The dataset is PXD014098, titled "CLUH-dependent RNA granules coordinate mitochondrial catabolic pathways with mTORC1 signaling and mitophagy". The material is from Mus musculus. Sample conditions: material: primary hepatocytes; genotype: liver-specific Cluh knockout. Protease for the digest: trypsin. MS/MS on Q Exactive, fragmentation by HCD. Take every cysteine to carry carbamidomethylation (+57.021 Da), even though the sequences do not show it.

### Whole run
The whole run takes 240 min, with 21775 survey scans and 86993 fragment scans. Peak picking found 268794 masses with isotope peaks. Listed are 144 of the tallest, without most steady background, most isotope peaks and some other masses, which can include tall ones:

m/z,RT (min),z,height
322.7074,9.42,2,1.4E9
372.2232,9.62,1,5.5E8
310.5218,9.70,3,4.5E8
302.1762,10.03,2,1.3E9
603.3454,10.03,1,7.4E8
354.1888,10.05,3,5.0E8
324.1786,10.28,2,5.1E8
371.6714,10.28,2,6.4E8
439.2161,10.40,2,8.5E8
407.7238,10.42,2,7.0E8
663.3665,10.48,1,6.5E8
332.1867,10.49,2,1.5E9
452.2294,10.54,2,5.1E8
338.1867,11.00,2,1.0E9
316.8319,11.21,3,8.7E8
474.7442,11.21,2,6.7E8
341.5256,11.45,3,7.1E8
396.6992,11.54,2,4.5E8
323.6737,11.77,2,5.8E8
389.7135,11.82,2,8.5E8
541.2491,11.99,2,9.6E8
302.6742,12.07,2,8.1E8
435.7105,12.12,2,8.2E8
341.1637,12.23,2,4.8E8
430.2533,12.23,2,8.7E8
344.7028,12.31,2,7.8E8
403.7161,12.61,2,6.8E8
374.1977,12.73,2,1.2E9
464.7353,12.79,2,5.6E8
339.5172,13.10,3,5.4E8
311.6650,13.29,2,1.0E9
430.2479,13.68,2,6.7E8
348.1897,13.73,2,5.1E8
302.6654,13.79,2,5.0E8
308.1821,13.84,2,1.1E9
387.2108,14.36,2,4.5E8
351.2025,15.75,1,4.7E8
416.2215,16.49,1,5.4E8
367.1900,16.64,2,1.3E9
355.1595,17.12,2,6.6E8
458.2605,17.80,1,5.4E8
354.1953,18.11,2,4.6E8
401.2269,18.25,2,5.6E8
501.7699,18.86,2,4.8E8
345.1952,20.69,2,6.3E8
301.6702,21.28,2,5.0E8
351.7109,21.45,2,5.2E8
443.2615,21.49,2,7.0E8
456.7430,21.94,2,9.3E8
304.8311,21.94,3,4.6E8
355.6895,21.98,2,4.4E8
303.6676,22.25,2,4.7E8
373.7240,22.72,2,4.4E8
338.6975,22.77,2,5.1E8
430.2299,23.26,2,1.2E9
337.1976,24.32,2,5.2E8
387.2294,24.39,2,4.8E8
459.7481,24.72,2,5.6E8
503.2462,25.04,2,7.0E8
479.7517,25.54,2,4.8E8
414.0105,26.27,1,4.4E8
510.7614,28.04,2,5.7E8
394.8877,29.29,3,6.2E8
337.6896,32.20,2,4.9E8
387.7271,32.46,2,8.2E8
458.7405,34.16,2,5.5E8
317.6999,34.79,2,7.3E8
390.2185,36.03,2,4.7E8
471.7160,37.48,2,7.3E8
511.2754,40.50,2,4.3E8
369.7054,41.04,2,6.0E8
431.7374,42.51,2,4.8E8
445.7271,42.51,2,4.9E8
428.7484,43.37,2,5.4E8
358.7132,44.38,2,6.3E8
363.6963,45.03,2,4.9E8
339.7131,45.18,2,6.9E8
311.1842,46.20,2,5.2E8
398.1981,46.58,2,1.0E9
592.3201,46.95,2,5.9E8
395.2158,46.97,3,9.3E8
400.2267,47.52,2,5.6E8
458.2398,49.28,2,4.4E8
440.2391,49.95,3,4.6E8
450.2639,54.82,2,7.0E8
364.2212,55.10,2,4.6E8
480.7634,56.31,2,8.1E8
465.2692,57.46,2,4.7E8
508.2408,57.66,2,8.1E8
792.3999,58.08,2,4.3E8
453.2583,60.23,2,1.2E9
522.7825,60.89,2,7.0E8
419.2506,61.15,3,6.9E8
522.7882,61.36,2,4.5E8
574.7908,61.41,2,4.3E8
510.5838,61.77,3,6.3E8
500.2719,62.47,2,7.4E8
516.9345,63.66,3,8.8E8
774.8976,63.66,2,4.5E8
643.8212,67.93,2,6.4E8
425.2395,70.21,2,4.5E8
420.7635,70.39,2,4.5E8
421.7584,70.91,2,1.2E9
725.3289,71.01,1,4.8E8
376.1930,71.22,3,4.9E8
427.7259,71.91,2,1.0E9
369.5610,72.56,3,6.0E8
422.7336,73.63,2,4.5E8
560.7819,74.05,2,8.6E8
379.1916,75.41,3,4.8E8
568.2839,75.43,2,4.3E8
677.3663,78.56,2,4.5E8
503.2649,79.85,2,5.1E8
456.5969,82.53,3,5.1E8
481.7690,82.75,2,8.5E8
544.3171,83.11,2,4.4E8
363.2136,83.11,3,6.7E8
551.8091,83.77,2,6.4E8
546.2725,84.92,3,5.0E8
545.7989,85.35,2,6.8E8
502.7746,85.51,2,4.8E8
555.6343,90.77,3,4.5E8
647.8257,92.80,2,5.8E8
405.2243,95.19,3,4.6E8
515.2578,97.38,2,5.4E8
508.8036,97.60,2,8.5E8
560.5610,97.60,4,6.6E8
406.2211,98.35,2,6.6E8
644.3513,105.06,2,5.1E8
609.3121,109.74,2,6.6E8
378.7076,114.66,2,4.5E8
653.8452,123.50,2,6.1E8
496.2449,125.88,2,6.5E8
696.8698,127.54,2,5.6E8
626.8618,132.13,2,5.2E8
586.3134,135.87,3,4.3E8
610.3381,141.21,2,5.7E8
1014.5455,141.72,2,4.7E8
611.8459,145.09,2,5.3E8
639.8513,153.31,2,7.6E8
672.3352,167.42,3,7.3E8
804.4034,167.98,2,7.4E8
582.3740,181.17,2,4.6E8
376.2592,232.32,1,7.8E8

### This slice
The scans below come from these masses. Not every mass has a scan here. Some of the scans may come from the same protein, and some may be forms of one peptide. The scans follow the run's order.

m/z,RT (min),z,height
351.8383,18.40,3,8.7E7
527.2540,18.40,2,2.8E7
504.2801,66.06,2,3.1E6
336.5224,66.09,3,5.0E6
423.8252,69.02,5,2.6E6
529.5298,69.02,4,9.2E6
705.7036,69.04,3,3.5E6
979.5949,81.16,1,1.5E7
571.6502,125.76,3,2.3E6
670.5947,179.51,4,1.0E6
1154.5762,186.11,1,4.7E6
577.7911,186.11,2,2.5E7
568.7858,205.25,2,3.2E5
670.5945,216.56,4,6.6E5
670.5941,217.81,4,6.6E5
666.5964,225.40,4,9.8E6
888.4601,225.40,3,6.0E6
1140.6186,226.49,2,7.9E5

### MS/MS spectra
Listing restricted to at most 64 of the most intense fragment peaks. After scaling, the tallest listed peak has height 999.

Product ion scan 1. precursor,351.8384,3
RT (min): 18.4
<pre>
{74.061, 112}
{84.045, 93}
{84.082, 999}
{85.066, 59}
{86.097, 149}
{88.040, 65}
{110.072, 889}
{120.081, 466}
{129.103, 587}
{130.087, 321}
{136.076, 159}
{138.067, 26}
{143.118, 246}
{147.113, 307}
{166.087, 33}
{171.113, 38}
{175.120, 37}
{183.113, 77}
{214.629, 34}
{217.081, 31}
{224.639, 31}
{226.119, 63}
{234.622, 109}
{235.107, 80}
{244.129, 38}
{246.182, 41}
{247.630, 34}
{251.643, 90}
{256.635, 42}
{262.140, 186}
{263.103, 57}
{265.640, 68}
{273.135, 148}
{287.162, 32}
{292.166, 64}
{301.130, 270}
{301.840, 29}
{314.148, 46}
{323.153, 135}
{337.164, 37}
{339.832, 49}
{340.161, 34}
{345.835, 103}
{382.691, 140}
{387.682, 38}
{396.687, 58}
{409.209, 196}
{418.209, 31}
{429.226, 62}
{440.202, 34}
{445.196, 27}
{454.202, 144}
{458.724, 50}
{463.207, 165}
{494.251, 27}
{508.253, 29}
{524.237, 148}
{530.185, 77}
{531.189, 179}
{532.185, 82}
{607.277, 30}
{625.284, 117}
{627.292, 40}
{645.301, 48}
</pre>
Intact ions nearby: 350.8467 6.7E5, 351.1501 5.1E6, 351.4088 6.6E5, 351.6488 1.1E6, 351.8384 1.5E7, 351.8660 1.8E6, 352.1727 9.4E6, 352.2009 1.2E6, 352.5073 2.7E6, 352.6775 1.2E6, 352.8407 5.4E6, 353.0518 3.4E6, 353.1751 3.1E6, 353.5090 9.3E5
Peptide: HYKTDFDK
Posterior probability: 99%
Source protein: Isocitrate dehydrogenase [NADP], mitochondrial (Idh2, P54071)
Fragment ions:
| m/z | ion |
|---|---|
| 74.061 | y1++ |
| 84.082 | K-NH3 immonium |
| 88.040 | D immonium |
| 110.072 | H immonium |
| 120.081 | F immonium |
| 129.103 | y1-H2O |
| 130.087 | y1-NH3 |
| 136.076 | Y immonium |
| 147.113 | y1 |
| 217.081 | int. TD |
| 235.107 | int. DF-CO |
| 244.129 | y2-H2O |
| 256.635 | b4-H2O++ |
| 262.140 | y2 |
| 263.103 | int. DF |
| 265.640 | b4++ |
| 273.135 | a2 |
| 292.166 | int. YK |
| 301.130 | b2 |
| 314.148 | b5-H2O++ |
| 323.153 | b5++ |
| 345.835 | prec-H2O+++ |
| 387.682 | b6-H2O++ |
| 396.687 | b6++ |
| 409.209 | y3 |
| 429.226 | b3 |
| 445.196 | b7-H2O++ |
| 454.202 | b7++ |
| 458.724 | y7++ |
| 524.237 | y4 |
| 607.277 | y5-H2O |
| 625.284 | y5 |
| 627.292 | b5-H2O |
| 645.301 | b5 |

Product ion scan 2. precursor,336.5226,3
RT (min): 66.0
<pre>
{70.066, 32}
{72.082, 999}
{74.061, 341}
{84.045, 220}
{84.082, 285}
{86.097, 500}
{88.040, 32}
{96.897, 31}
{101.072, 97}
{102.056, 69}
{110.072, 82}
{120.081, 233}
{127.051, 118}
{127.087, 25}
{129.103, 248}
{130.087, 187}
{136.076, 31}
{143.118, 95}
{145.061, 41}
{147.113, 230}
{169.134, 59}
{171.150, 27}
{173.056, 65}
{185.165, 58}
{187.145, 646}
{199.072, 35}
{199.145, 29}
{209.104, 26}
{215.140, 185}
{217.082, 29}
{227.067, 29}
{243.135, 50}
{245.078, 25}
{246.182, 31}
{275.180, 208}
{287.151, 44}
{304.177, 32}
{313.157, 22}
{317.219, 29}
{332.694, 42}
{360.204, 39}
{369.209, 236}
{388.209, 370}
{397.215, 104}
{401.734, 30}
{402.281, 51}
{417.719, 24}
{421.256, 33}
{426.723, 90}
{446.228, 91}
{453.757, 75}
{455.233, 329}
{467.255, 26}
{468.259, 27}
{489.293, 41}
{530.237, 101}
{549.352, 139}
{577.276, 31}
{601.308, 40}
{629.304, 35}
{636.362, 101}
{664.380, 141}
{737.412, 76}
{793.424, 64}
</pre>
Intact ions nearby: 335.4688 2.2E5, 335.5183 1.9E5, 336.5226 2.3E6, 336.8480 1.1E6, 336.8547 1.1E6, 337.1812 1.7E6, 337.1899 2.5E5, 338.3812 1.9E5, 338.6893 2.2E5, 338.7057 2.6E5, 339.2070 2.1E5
Peptide: TLEDFRVK
Posterior probability: 99%
Source protein: Endoplasmic reticulum-Golgi intermediate compartment protein 3 (Ergic3, Q9CQE7)
Fragment ions:
| m/z | ion |
|---|---|
| 72.082 | V immonium |
| 74.061 | y1++ |
| 84.045 | E-H2O immonium |
| 84.082 | K-NH3 immonium |
| 86.097 | L/I immonium |
| 88.040 | D immonium |
| 102.056 | E immonium |
| 120.081 | F immonium |
| 129.103 | y1-H2O |
| 130.087 | y1-NH3 |
| 147.113 | y1 |
| 187.145 | a2 |
| 215.140 | b2 |
| 217.082 | int. ED-CO |
| 227.067 | int. ED-H2O |
| 243.135 | int. LE |
| 245.078 | int. ED |
| 246.182 | y2 |
| 275.180 | y4++ |
| 304.177 | int. FR |
| 332.694 | y5++ |
| 388.209 | y6-H2O++ |
| 397.215 | y6++ |
| 402.281 | y3 |
| 453.757 | y7++ |
| 549.352 | y4 |
| 664.380 | y5 |
| 793.424 | y6 |

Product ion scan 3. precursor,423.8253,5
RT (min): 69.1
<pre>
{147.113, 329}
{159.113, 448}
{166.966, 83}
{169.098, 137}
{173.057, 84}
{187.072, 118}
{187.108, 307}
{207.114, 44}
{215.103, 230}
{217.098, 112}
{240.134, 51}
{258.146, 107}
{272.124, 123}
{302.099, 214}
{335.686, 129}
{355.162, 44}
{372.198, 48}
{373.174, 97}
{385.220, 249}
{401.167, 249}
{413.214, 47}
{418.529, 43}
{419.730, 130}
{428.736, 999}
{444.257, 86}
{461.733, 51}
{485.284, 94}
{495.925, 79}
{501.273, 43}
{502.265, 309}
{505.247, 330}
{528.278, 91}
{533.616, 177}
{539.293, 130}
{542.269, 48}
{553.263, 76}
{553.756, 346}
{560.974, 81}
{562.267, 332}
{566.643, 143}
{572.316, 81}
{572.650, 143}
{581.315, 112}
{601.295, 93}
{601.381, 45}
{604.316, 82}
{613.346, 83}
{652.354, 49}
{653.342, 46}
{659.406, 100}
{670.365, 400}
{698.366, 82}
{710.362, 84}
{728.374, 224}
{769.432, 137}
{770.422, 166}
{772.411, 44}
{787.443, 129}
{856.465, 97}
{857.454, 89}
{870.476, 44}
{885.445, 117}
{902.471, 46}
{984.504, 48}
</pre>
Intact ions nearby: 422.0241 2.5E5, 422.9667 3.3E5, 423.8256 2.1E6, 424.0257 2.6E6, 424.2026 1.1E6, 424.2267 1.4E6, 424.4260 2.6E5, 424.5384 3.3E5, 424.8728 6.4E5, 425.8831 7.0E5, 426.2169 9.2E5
Peptide: VDGEVLRTNQFSVTRHEK
Posterior probability: 99%
Source protein: Endoplasmic reticulum-Golgi intermediate compartment protein 3 (Ergic3, Q9CQE7)
Fragment ions:
| m/z | ion |
|---|---|
| 147.113 | y1 |
| 173.057 | int. DG |
| 187.072 | int. GE |
| 187.108 | a2 |
| 207.114 | y3++ |
| 215.103 | b2 |
| 258.146 | y2-H2O |
| 272.124 | b3 |
| 302.099 | int. DGE |
| 335.686 | y5++ |
| 372.198 | int. RTN |
| 373.174 | a4 |
| 385.220 | b7++ |
| 401.167 | b4 |
| 413.214 | y3 |
| 419.730 | y7-H2O++ |
| 428.736 | y7++ |
| 444.257 | int. SVTR |
| 485.284 | int. LRTN |
| 502.265 | y8++ |
| 539.293 | y13+++ |
| 572.316 | y14+++ |
| 572.650 | y14+++ iso1 |
| 652.354 | y5-H2O |
| 653.342 | y5-NH3 |
| 670.365 | y5 |
| 856.465 | y7 |
| 870.476 | b8 |
| 984.504 | b9 |

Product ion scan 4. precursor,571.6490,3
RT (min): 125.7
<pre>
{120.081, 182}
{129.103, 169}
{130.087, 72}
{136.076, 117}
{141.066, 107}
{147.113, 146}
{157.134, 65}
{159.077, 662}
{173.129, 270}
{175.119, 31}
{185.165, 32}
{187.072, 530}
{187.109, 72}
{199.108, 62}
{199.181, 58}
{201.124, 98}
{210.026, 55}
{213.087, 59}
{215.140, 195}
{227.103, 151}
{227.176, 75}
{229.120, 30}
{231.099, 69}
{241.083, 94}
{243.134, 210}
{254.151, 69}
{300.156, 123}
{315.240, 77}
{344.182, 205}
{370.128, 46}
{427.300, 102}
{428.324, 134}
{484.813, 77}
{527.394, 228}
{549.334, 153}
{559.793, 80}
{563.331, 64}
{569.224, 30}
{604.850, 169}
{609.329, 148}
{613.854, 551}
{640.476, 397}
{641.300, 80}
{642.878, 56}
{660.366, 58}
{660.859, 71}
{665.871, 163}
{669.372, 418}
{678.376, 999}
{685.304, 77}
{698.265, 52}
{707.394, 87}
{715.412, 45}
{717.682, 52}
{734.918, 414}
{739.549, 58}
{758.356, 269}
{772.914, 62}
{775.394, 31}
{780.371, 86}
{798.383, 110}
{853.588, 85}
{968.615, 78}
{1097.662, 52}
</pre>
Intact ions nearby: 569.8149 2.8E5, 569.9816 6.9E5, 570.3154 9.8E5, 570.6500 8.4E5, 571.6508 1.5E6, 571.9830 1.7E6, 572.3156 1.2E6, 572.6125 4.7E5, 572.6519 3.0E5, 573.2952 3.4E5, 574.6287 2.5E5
Peptide: no confident match

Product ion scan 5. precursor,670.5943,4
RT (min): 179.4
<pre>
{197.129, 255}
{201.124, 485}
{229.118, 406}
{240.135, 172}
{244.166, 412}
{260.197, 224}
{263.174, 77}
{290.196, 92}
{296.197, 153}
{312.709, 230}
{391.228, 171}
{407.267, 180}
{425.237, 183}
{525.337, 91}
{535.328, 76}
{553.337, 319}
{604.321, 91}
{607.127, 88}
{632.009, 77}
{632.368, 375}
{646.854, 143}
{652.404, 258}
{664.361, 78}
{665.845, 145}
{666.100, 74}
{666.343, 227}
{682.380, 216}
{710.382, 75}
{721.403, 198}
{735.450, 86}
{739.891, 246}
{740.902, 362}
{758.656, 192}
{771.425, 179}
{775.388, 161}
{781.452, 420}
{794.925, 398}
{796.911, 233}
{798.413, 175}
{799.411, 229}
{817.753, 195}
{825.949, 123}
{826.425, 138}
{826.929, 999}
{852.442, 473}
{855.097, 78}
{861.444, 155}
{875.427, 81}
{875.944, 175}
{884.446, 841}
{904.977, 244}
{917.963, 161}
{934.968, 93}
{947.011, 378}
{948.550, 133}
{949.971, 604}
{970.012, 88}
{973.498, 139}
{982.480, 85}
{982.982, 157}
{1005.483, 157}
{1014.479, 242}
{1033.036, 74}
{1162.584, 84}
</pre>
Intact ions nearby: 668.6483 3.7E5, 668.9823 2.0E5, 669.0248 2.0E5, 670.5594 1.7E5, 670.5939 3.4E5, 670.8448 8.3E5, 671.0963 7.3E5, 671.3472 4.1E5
Peptide: VEKPVVEMDGDEM[Oxidation]TRIIWQFIK
Posterior probability: 99%
Source protein: Isocitrate dehydrogenase [NADP], mitochondrial (Idh2, P54071)
Fragment ions:
| m/z | ion |
|---|---|
| 197.129 | int. PV |
| 201.124 | a2 |
| 229.118 | b2 |
| 260.197 | y2 |
| 296.197 | int. PVV |
| 391.228 | b7++ |
| 407.267 | y3 |
| 425.237 | int. PVVE |
| 525.337 | a5 |
| 535.328 | y4 |
| 553.337 | b5 |
| 652.404 | b6 |
| 666.100 | prec-H2O++++ |
| 666.343 | prec-NH3++++ |
| 721.403 | y5 |
| 740.902 | y11++ |
| 781.452 | b7 |
| 794.925 | y13-CH4SO++ |
| 798.413 | y12++ |
| 817.753 | y20+++ |
| 826.929 | y13++ |
| 852.442 | y14-CH4SO++ |
| 875.427 | y14-H2O++ |
| 875.944 | y14-NH3++ |
| 884.446 | y14++ |
| 917.963 | y15-CH4SO++ |
| 949.971 | y15++ |
| 982.480 | y16-CH4SO++ |
| 982.982 | y16-CH4SO++ iso1 |
| 1005.483 | y16-H2O++ |
| 1014.479 | y16++ |

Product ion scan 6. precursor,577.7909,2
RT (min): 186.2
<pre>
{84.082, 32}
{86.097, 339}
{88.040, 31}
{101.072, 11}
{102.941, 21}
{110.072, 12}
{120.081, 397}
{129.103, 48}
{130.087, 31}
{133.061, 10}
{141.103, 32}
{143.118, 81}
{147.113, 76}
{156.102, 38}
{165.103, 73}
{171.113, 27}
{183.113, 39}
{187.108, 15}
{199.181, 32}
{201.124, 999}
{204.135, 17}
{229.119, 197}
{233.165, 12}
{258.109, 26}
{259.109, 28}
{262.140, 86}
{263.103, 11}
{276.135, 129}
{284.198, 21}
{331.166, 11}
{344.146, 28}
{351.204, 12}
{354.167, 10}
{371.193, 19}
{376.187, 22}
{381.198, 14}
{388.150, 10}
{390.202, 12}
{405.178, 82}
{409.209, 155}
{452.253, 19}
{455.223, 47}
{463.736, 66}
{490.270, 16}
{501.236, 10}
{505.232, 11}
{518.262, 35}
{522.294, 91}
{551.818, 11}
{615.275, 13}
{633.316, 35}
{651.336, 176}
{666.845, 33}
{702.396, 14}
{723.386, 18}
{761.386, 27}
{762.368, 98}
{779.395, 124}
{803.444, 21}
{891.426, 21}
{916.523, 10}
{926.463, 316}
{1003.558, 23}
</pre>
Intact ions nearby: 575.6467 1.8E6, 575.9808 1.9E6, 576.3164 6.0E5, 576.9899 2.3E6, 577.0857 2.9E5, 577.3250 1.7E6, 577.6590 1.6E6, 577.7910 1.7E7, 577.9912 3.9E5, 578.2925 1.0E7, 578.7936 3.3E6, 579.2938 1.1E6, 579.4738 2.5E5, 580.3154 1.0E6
Peptide: DIFQEIFDK
Posterior probability: 99%
Source protein: Isocitrate dehydrogenase [NADP], mitochondrial (Idh2, P54071)
Fragment ions:
| m/z | ion |
|---|---|
| 84.082 | K-NH3 immonium |
| 86.097 | L/I immonium |
| 88.040 | a1 |
| 101.072 | Q immonium |
| 120.081 | F immonium |
| 129.103 | y1-H2O |
| 130.087 | y1-NH3 |
| 147.113 | y1 |
| 201.124 | a2 |
| 229.119 | b2 |
| 258.109 | int. QE |
| 262.140 | y2 |
| 263.103 | int. FD |
| 276.135 | int. FQ |
| 371.193 | int. QEI |
| 376.187 | b3 |
| 381.198 | y6-H2O++ |
| 390.202 | y6++ |
| 405.178 | int. FQE |
| 409.209 | y3 |
| 455.223 | y7-NH3++ |
| 463.736 | y7++ |
| 505.232 | int. EIFD |
| 518.262 | int. IFQE |
| 522.294 | y4 |
| 615.275 | b5-H2O |
| 651.336 | y5 |
| 761.386 | y6-H2O |
| 762.368 | y6-NH3 |
| 779.395 | y6 |
| 926.463 | y7 |

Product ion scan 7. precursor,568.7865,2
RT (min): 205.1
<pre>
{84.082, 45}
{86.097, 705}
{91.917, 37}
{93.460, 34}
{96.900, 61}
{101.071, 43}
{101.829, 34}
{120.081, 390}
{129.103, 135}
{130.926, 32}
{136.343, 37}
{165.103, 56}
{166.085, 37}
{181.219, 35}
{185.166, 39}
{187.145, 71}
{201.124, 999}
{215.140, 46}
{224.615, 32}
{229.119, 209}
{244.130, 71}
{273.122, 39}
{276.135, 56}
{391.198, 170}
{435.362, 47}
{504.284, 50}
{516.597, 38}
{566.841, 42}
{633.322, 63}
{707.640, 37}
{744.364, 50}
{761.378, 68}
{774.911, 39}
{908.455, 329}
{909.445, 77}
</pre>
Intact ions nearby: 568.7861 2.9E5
Compared with scan 6, this peptide measures about 18.01 Da lighter. Recurring here: scan 6's b2. Shifted by that mass: that scan's y2 to 244.130, y3 to 391.198, y4 to 504.284, y5 to 633.322, y6 to 761.378.
Peptide: DIFQEIFD[Dehydrated]K
Posterior probability: 90%
Source protein: Isocitrate dehydrogenase [NADP], mitochondrial (Idh2, P54071)
Fragment ions:
| m/z | ion |
|---|---|
| 84.082 | K-NH3 immonium |
| 86.097 | L/I immonium |
| 101.071 | Q immonium |
| 120.081 | F immonium |
| 129.103 | y1-H2O |
| 201.124 | a2 |
| 229.119 | b2 |
| 244.130 | y2 |
| 276.135 | int. FQ |
| 391.198 | y3 |
| 504.284 | y4 |
| 633.322 | y5 |
| 744.364 | y6-NH3 |
| 761.378 | y6 |
| 908.455 | y7 |

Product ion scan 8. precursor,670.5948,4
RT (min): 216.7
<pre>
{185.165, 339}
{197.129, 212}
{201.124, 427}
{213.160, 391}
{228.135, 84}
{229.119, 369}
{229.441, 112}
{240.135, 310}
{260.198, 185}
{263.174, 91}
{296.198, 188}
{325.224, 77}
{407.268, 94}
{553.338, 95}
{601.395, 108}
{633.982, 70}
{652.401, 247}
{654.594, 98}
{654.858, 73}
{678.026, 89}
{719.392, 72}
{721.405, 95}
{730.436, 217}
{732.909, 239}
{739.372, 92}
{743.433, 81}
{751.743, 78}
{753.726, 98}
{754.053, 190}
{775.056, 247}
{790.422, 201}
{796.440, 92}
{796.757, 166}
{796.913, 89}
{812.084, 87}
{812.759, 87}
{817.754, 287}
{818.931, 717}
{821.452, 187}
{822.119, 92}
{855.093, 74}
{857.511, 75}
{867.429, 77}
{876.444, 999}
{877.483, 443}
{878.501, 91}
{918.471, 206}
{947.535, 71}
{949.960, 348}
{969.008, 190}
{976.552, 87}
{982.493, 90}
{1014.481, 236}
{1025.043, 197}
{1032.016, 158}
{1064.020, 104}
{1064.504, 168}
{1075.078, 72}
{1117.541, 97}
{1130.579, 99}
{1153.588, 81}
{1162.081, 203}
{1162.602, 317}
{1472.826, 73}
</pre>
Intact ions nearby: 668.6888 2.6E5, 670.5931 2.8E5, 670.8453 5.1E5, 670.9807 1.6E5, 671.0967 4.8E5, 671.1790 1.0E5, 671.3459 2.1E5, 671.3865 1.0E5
The same precursor as scan 5, but 37 min later. A modification may sit on another residue here, which would move the fragments between the two sites. Recurring here: that scan's b5, b6, y2, y3, y5, y15++, y16++ and y20+++.
Peptide: VEKPVVEM[Oxidation]DGDEMTRIIWQFIK
Posterior probability: 99%
Source protein: Isocitrate dehydrogenase [NADP], mitochondrial (Idh2, P54071)
Fragment ions:
| m/z | ion |
|---|---|
| 197.129 | int. PV |
| 201.124 | a2 |
| 229.119 | b2 |
| 260.198 | y2 |
| 296.198 | int. PVV |
| 325.224 | int. KPV |
| 407.268 | y3 |
| 553.338 | b5 |
| 652.401 | b6 |
| 654.594 | prec-CH4SO++++ |
| 721.405 | y5 |
| 732.909 | y11++ |
| 775.056 | y19+++ |
| 790.422 | y12++ |
| 817.754 | y20+++ |
| 818.931 | y13++ |
| 876.444 | y14++ |
| 949.960 | y15++ |
| 982.493 | y16-CH4SO++ |
| 1014.481 | y16++ |
| 1032.016 | y17-CH4SO++ |
| 1064.020 | y17++ |
| 1064.504 | b18-NH3++ |
| 1162.081 | y19++ |

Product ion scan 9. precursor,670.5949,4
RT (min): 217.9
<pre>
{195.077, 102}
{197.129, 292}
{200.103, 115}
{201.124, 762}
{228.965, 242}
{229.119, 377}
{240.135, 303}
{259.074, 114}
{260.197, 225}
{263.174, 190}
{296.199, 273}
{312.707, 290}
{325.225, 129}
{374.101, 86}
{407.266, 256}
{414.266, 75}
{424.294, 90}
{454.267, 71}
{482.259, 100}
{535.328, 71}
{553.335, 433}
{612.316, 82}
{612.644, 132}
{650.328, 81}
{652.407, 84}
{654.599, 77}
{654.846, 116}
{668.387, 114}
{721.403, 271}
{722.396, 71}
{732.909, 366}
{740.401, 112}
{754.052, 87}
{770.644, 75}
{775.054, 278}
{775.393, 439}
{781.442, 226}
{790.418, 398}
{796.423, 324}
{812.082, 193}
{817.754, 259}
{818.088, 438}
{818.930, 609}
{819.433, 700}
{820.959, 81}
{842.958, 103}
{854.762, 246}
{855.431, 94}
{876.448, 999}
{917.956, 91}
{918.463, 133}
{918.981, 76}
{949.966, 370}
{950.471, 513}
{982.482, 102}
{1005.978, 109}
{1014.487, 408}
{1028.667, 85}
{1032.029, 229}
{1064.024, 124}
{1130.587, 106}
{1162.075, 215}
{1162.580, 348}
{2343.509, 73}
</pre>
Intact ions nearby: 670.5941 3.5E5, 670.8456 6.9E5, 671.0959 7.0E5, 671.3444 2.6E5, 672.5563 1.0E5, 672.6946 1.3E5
Same precursor as scan 8. Recurring here: that scan's y13++, y14++, y15++, y16++, y17++, y19++, y19+++ and y20+++.
Peptide: VEKPVVEM[Oxidation]DGDEMTRIIWQFIK
Posterior probability: 99%
Source protein: Isocitrate dehydrogenase [NADP], mitochondrial (Idh2, P54071)
Fragment ions:
| m/z | ion |
|---|---|
| 197.129 | int. PV |
| 201.124 | a2 |
| 229.119 | b2 |
| 260.197 | y2 |
| 296.199 | int. PVV |
| 325.225 | int. KPV |
| 407.266 | y3 |
| 424.294 | int. KPVV |
| 454.267 | b4 |
| 535.328 | y4 |
| 553.335 | b5 |
| 652.407 | b6 |
| 654.599 | prec-CH4SO++++ |
| 654.846 | prec-CH4SO++++ iso1 |
| 668.387 | y10++ |
| 721.403 | y5 |
| 732.909 | y11++ |
| 775.054 | y19+++ |
| 775.393 | y19+++ iso1 |
| 781.442 | b7 |
| 790.418 | y12++ |
| 817.754 | y20+++ |
| 818.088 | y20+++ iso1 |
| 818.930 | y13++ |
| 819.433 | y13++ iso1 |
| 876.448 | y14++ |
| 949.966 | y15++ |
| 950.471 | y15++ iso1 |
| 982.482 | y16-CH4SO++ |
| 1005.978 | y16-NH3++ |
| 1014.487 | y16++ |
| 1064.024 | y17++ |
| 1162.075 | y19++ |
| 1162.580 | y19++ iso1 |

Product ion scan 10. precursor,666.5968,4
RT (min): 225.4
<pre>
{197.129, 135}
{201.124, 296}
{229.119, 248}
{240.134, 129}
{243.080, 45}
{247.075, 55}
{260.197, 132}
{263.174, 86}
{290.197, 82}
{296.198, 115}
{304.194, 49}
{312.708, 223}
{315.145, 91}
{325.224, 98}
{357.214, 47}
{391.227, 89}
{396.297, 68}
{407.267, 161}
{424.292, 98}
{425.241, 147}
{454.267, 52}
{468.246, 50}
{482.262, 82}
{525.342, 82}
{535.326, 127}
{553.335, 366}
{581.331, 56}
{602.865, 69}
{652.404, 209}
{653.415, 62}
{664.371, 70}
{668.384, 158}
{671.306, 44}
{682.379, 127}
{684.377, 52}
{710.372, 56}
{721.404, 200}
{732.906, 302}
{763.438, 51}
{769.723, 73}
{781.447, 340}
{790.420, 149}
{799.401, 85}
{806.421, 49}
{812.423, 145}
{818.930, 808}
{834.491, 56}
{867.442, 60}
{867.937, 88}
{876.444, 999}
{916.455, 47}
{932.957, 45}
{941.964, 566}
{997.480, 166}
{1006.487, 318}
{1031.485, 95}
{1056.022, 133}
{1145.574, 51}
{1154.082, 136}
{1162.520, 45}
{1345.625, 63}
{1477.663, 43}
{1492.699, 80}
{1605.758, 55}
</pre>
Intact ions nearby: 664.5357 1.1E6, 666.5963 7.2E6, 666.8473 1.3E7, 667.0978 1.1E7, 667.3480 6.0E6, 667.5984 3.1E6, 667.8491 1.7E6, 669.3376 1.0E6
Against scan 5, the neutral mass is about 15.99 Da lighter. Recurring here: that scan's b5, b6, b7, b7++, y2, y3, y4 and y5. Moved by the same mass, divided by the ion's charge: that scan's y11++ to 732.906, y12++ to 790.420, y13++ to 818.930, y14++ to 876.444, y15++ to 941.964.
Peptide: VEKPVVEMDGDEMTRIIWQFIK
Posterior probability: 99%
Source protein: Isocitrate dehydrogenase [NADP], mitochondrial (Idh2, P54071)
Fragment ions:
| m/z | ion |
|---|---|
| 197.129 | int. PV |
| 201.124 | a2 |
| 229.119 | b2 |
| 247.075 | int. MD |
| 260.197 | y2 |
| 296.198 | int. PVV |
| 315.145 | int. WQ |
| 325.224 | int. KPV |
| 357.214 | b3 |
| 391.227 | b7++ |
| 407.267 | y3 |
| 424.292 | int. KPVV |
| 425.241 | int. PVVE |
| 454.267 | b4 |
| 525.342 | a5 |
| 535.326 | y4 |
| 553.335 | b5 |
| 602.865 | y9++ |
| 652.404 | b6 |
| 668.384 | y10++ |
| 671.306 | int. PVVEMD |
| 721.404 | y5 |
| 732.906 | y11++ |
| 763.438 | b7-H2O |
| 769.723 | y19+++ |
| 781.447 | b7 |
| 790.420 | y12++ |
| 812.423 | y20+++ |
| 818.930 | y13++ |
| 834.491 | y6 |
| 867.442 | y14-H2O++ |
| 867.937 | y14-NH3++ |
| 876.444 | y14++ |
| 932.957 | y15-H2O++ |
| 941.964 | y15++ |
| 997.480 | y16-H2O++ |
| 1006.487 | y16++ |
| 1056.022 | y17++ |
| 1145.574 | y19-NH3++ |
| 1154.082 | y19++ |

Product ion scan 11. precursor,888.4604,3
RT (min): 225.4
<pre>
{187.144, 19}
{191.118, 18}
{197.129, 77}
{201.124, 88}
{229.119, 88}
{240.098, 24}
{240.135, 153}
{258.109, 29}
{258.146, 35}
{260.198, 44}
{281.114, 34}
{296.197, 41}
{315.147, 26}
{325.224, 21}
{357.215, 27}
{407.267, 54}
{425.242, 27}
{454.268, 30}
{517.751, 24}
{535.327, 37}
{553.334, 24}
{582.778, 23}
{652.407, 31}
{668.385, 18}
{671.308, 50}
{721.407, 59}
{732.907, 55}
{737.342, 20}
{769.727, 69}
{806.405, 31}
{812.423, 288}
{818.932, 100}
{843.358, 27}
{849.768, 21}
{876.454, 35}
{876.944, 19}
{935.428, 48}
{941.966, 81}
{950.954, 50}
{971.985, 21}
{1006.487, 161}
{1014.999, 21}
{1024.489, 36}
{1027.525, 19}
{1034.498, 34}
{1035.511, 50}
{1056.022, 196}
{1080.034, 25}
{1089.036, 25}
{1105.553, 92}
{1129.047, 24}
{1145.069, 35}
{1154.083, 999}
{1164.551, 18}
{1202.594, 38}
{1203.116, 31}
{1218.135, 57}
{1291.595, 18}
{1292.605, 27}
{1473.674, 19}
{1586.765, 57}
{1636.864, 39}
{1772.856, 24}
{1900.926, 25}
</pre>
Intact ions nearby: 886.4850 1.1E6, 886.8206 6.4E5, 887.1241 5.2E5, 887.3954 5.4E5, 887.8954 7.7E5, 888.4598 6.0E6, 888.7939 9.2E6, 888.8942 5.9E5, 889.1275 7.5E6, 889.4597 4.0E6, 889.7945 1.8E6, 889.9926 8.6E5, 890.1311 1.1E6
Same neutral mass as scan 10, at another charge and at about the same time. Shared peaks include scan 10's y13++, y14++, y15++, y16++, y17++, y19++, y19+++ and y20+++.
Peptide: VEKPVVEMDGDEMTRIIWQFIK
Posterior probability: 99%
Source protein: Isocitrate dehydrogenase [NADP], mitochondrial (Idh2, P54071)
Fragment ions:
| m/z | ion |
|---|---|
| 197.129 | int. PV |
| 201.124 | a2 |
| 229.119 | b2 |
| 240.135 | int. EK-H2O |
| 258.146 | int. EK |
| 260.198 | y2 |
| 296.197 | int. PVV |
| 315.147 | int. WQ |
| 325.224 | int. KPV |
| 357.215 | b3 |
| 407.267 | y3 |
| 425.242 | int. PVVE |
| 454.268 | b4 |
| 535.327 | y4 |
| 553.334 | b5 |
| 652.407 | b6 |
| 668.385 | y10++ |
| 671.308 | int. PVVEMD |
| 721.407 | y5 |
| 732.907 | y11++ |
| 769.727 | y19+++ |
| 812.423 | y20+++ |
| 818.932 | y13++ |
| 876.454 | y14++ |
| 941.966 | y15++ |
| 971.985 | b17++ |
| 1006.487 | y16++ |
| 1027.525 | b9 |
| 1056.022 | y17++ |
| 1105.553 | y18++ |
| 1129.047 | b19++ |
| 1145.069 | y19-H2O++ |
| 1154.083 | y19++ |
| 1202.594 | b20++ |
| 1218.135 | y20++ |
| 1636.864 | y13 |

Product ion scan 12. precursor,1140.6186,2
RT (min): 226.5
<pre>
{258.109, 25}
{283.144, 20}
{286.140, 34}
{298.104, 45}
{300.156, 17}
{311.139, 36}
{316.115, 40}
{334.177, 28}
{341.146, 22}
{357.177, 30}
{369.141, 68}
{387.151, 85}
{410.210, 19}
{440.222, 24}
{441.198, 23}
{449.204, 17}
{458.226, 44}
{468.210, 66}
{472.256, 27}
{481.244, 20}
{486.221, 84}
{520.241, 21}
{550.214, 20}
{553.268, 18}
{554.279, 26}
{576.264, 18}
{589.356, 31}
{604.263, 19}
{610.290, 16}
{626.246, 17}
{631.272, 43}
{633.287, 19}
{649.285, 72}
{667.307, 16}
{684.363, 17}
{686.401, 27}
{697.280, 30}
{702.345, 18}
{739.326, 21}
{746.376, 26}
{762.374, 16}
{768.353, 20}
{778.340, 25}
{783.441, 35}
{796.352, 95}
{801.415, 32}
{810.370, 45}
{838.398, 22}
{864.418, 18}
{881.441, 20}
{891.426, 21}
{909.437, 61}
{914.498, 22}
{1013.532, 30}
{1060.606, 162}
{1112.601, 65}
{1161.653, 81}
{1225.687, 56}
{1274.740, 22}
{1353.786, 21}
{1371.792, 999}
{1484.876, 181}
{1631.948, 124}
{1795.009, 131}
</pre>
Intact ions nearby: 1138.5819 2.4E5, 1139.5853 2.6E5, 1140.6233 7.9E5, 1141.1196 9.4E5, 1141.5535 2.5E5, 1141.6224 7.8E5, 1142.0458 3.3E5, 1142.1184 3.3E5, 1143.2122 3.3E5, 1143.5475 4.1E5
Peptide: no reliable match

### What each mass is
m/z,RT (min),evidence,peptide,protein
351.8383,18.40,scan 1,HYKTDFDK,Idh2
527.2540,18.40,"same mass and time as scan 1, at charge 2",HYKTDFDK,Idh2
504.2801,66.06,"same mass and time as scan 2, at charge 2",TLEDFRVK,Ergic3
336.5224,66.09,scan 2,TLEDFRVK,Ergic3
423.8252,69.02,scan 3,VDGEVLRTNQFSVTRHEK,Ergic3
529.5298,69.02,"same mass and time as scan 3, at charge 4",VDGEVLRTNQFSVTRHEK,Ergic3
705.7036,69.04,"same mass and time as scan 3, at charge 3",VDGEVLRTNQFSVTRHEK,Ergic3
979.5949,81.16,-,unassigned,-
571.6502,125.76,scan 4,unassigned,-
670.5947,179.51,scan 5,VEKPVVEMDGDEM[Oxidation]TRIIWQFIK,Idh2
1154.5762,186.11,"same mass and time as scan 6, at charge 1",DIFQEIFDK,Idh2
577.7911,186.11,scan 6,DIFQEIFDK,Idh2
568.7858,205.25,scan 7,DIFQEIFD[Dehydrated]K,Idh2
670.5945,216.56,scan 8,VEKPVVEM[Oxidation]DGDEMTRIIWQFIK,Idh2
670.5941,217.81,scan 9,VEKPVVEM[Oxidation]DGDEMTRIIWQFIK,Idh2
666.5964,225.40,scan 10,VEKPVVEMDGDEMTRIIWQFIK,Idh2
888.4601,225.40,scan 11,VEKPVVEMDGDEMTRIIWQFIK,Idh2
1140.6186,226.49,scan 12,unassigned,-

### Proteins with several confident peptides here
- Scans 1, 5, 6, 7, 8, 9, 10 and 11: 3 peptides of Isocitrate dehydrogenase [NADP], mitochondrial (Idh2, P54071). These scans cover residues 46-67 and 264-280 of its 452 residues.
- Scans 2 and 3: 2 peptides of Endoplasmic reticulum-Golgi intermediate compartment protein 3 (Ergic3, Q9CQE7). These scans cover residues 16-23 and 290-307 of its 383 residues.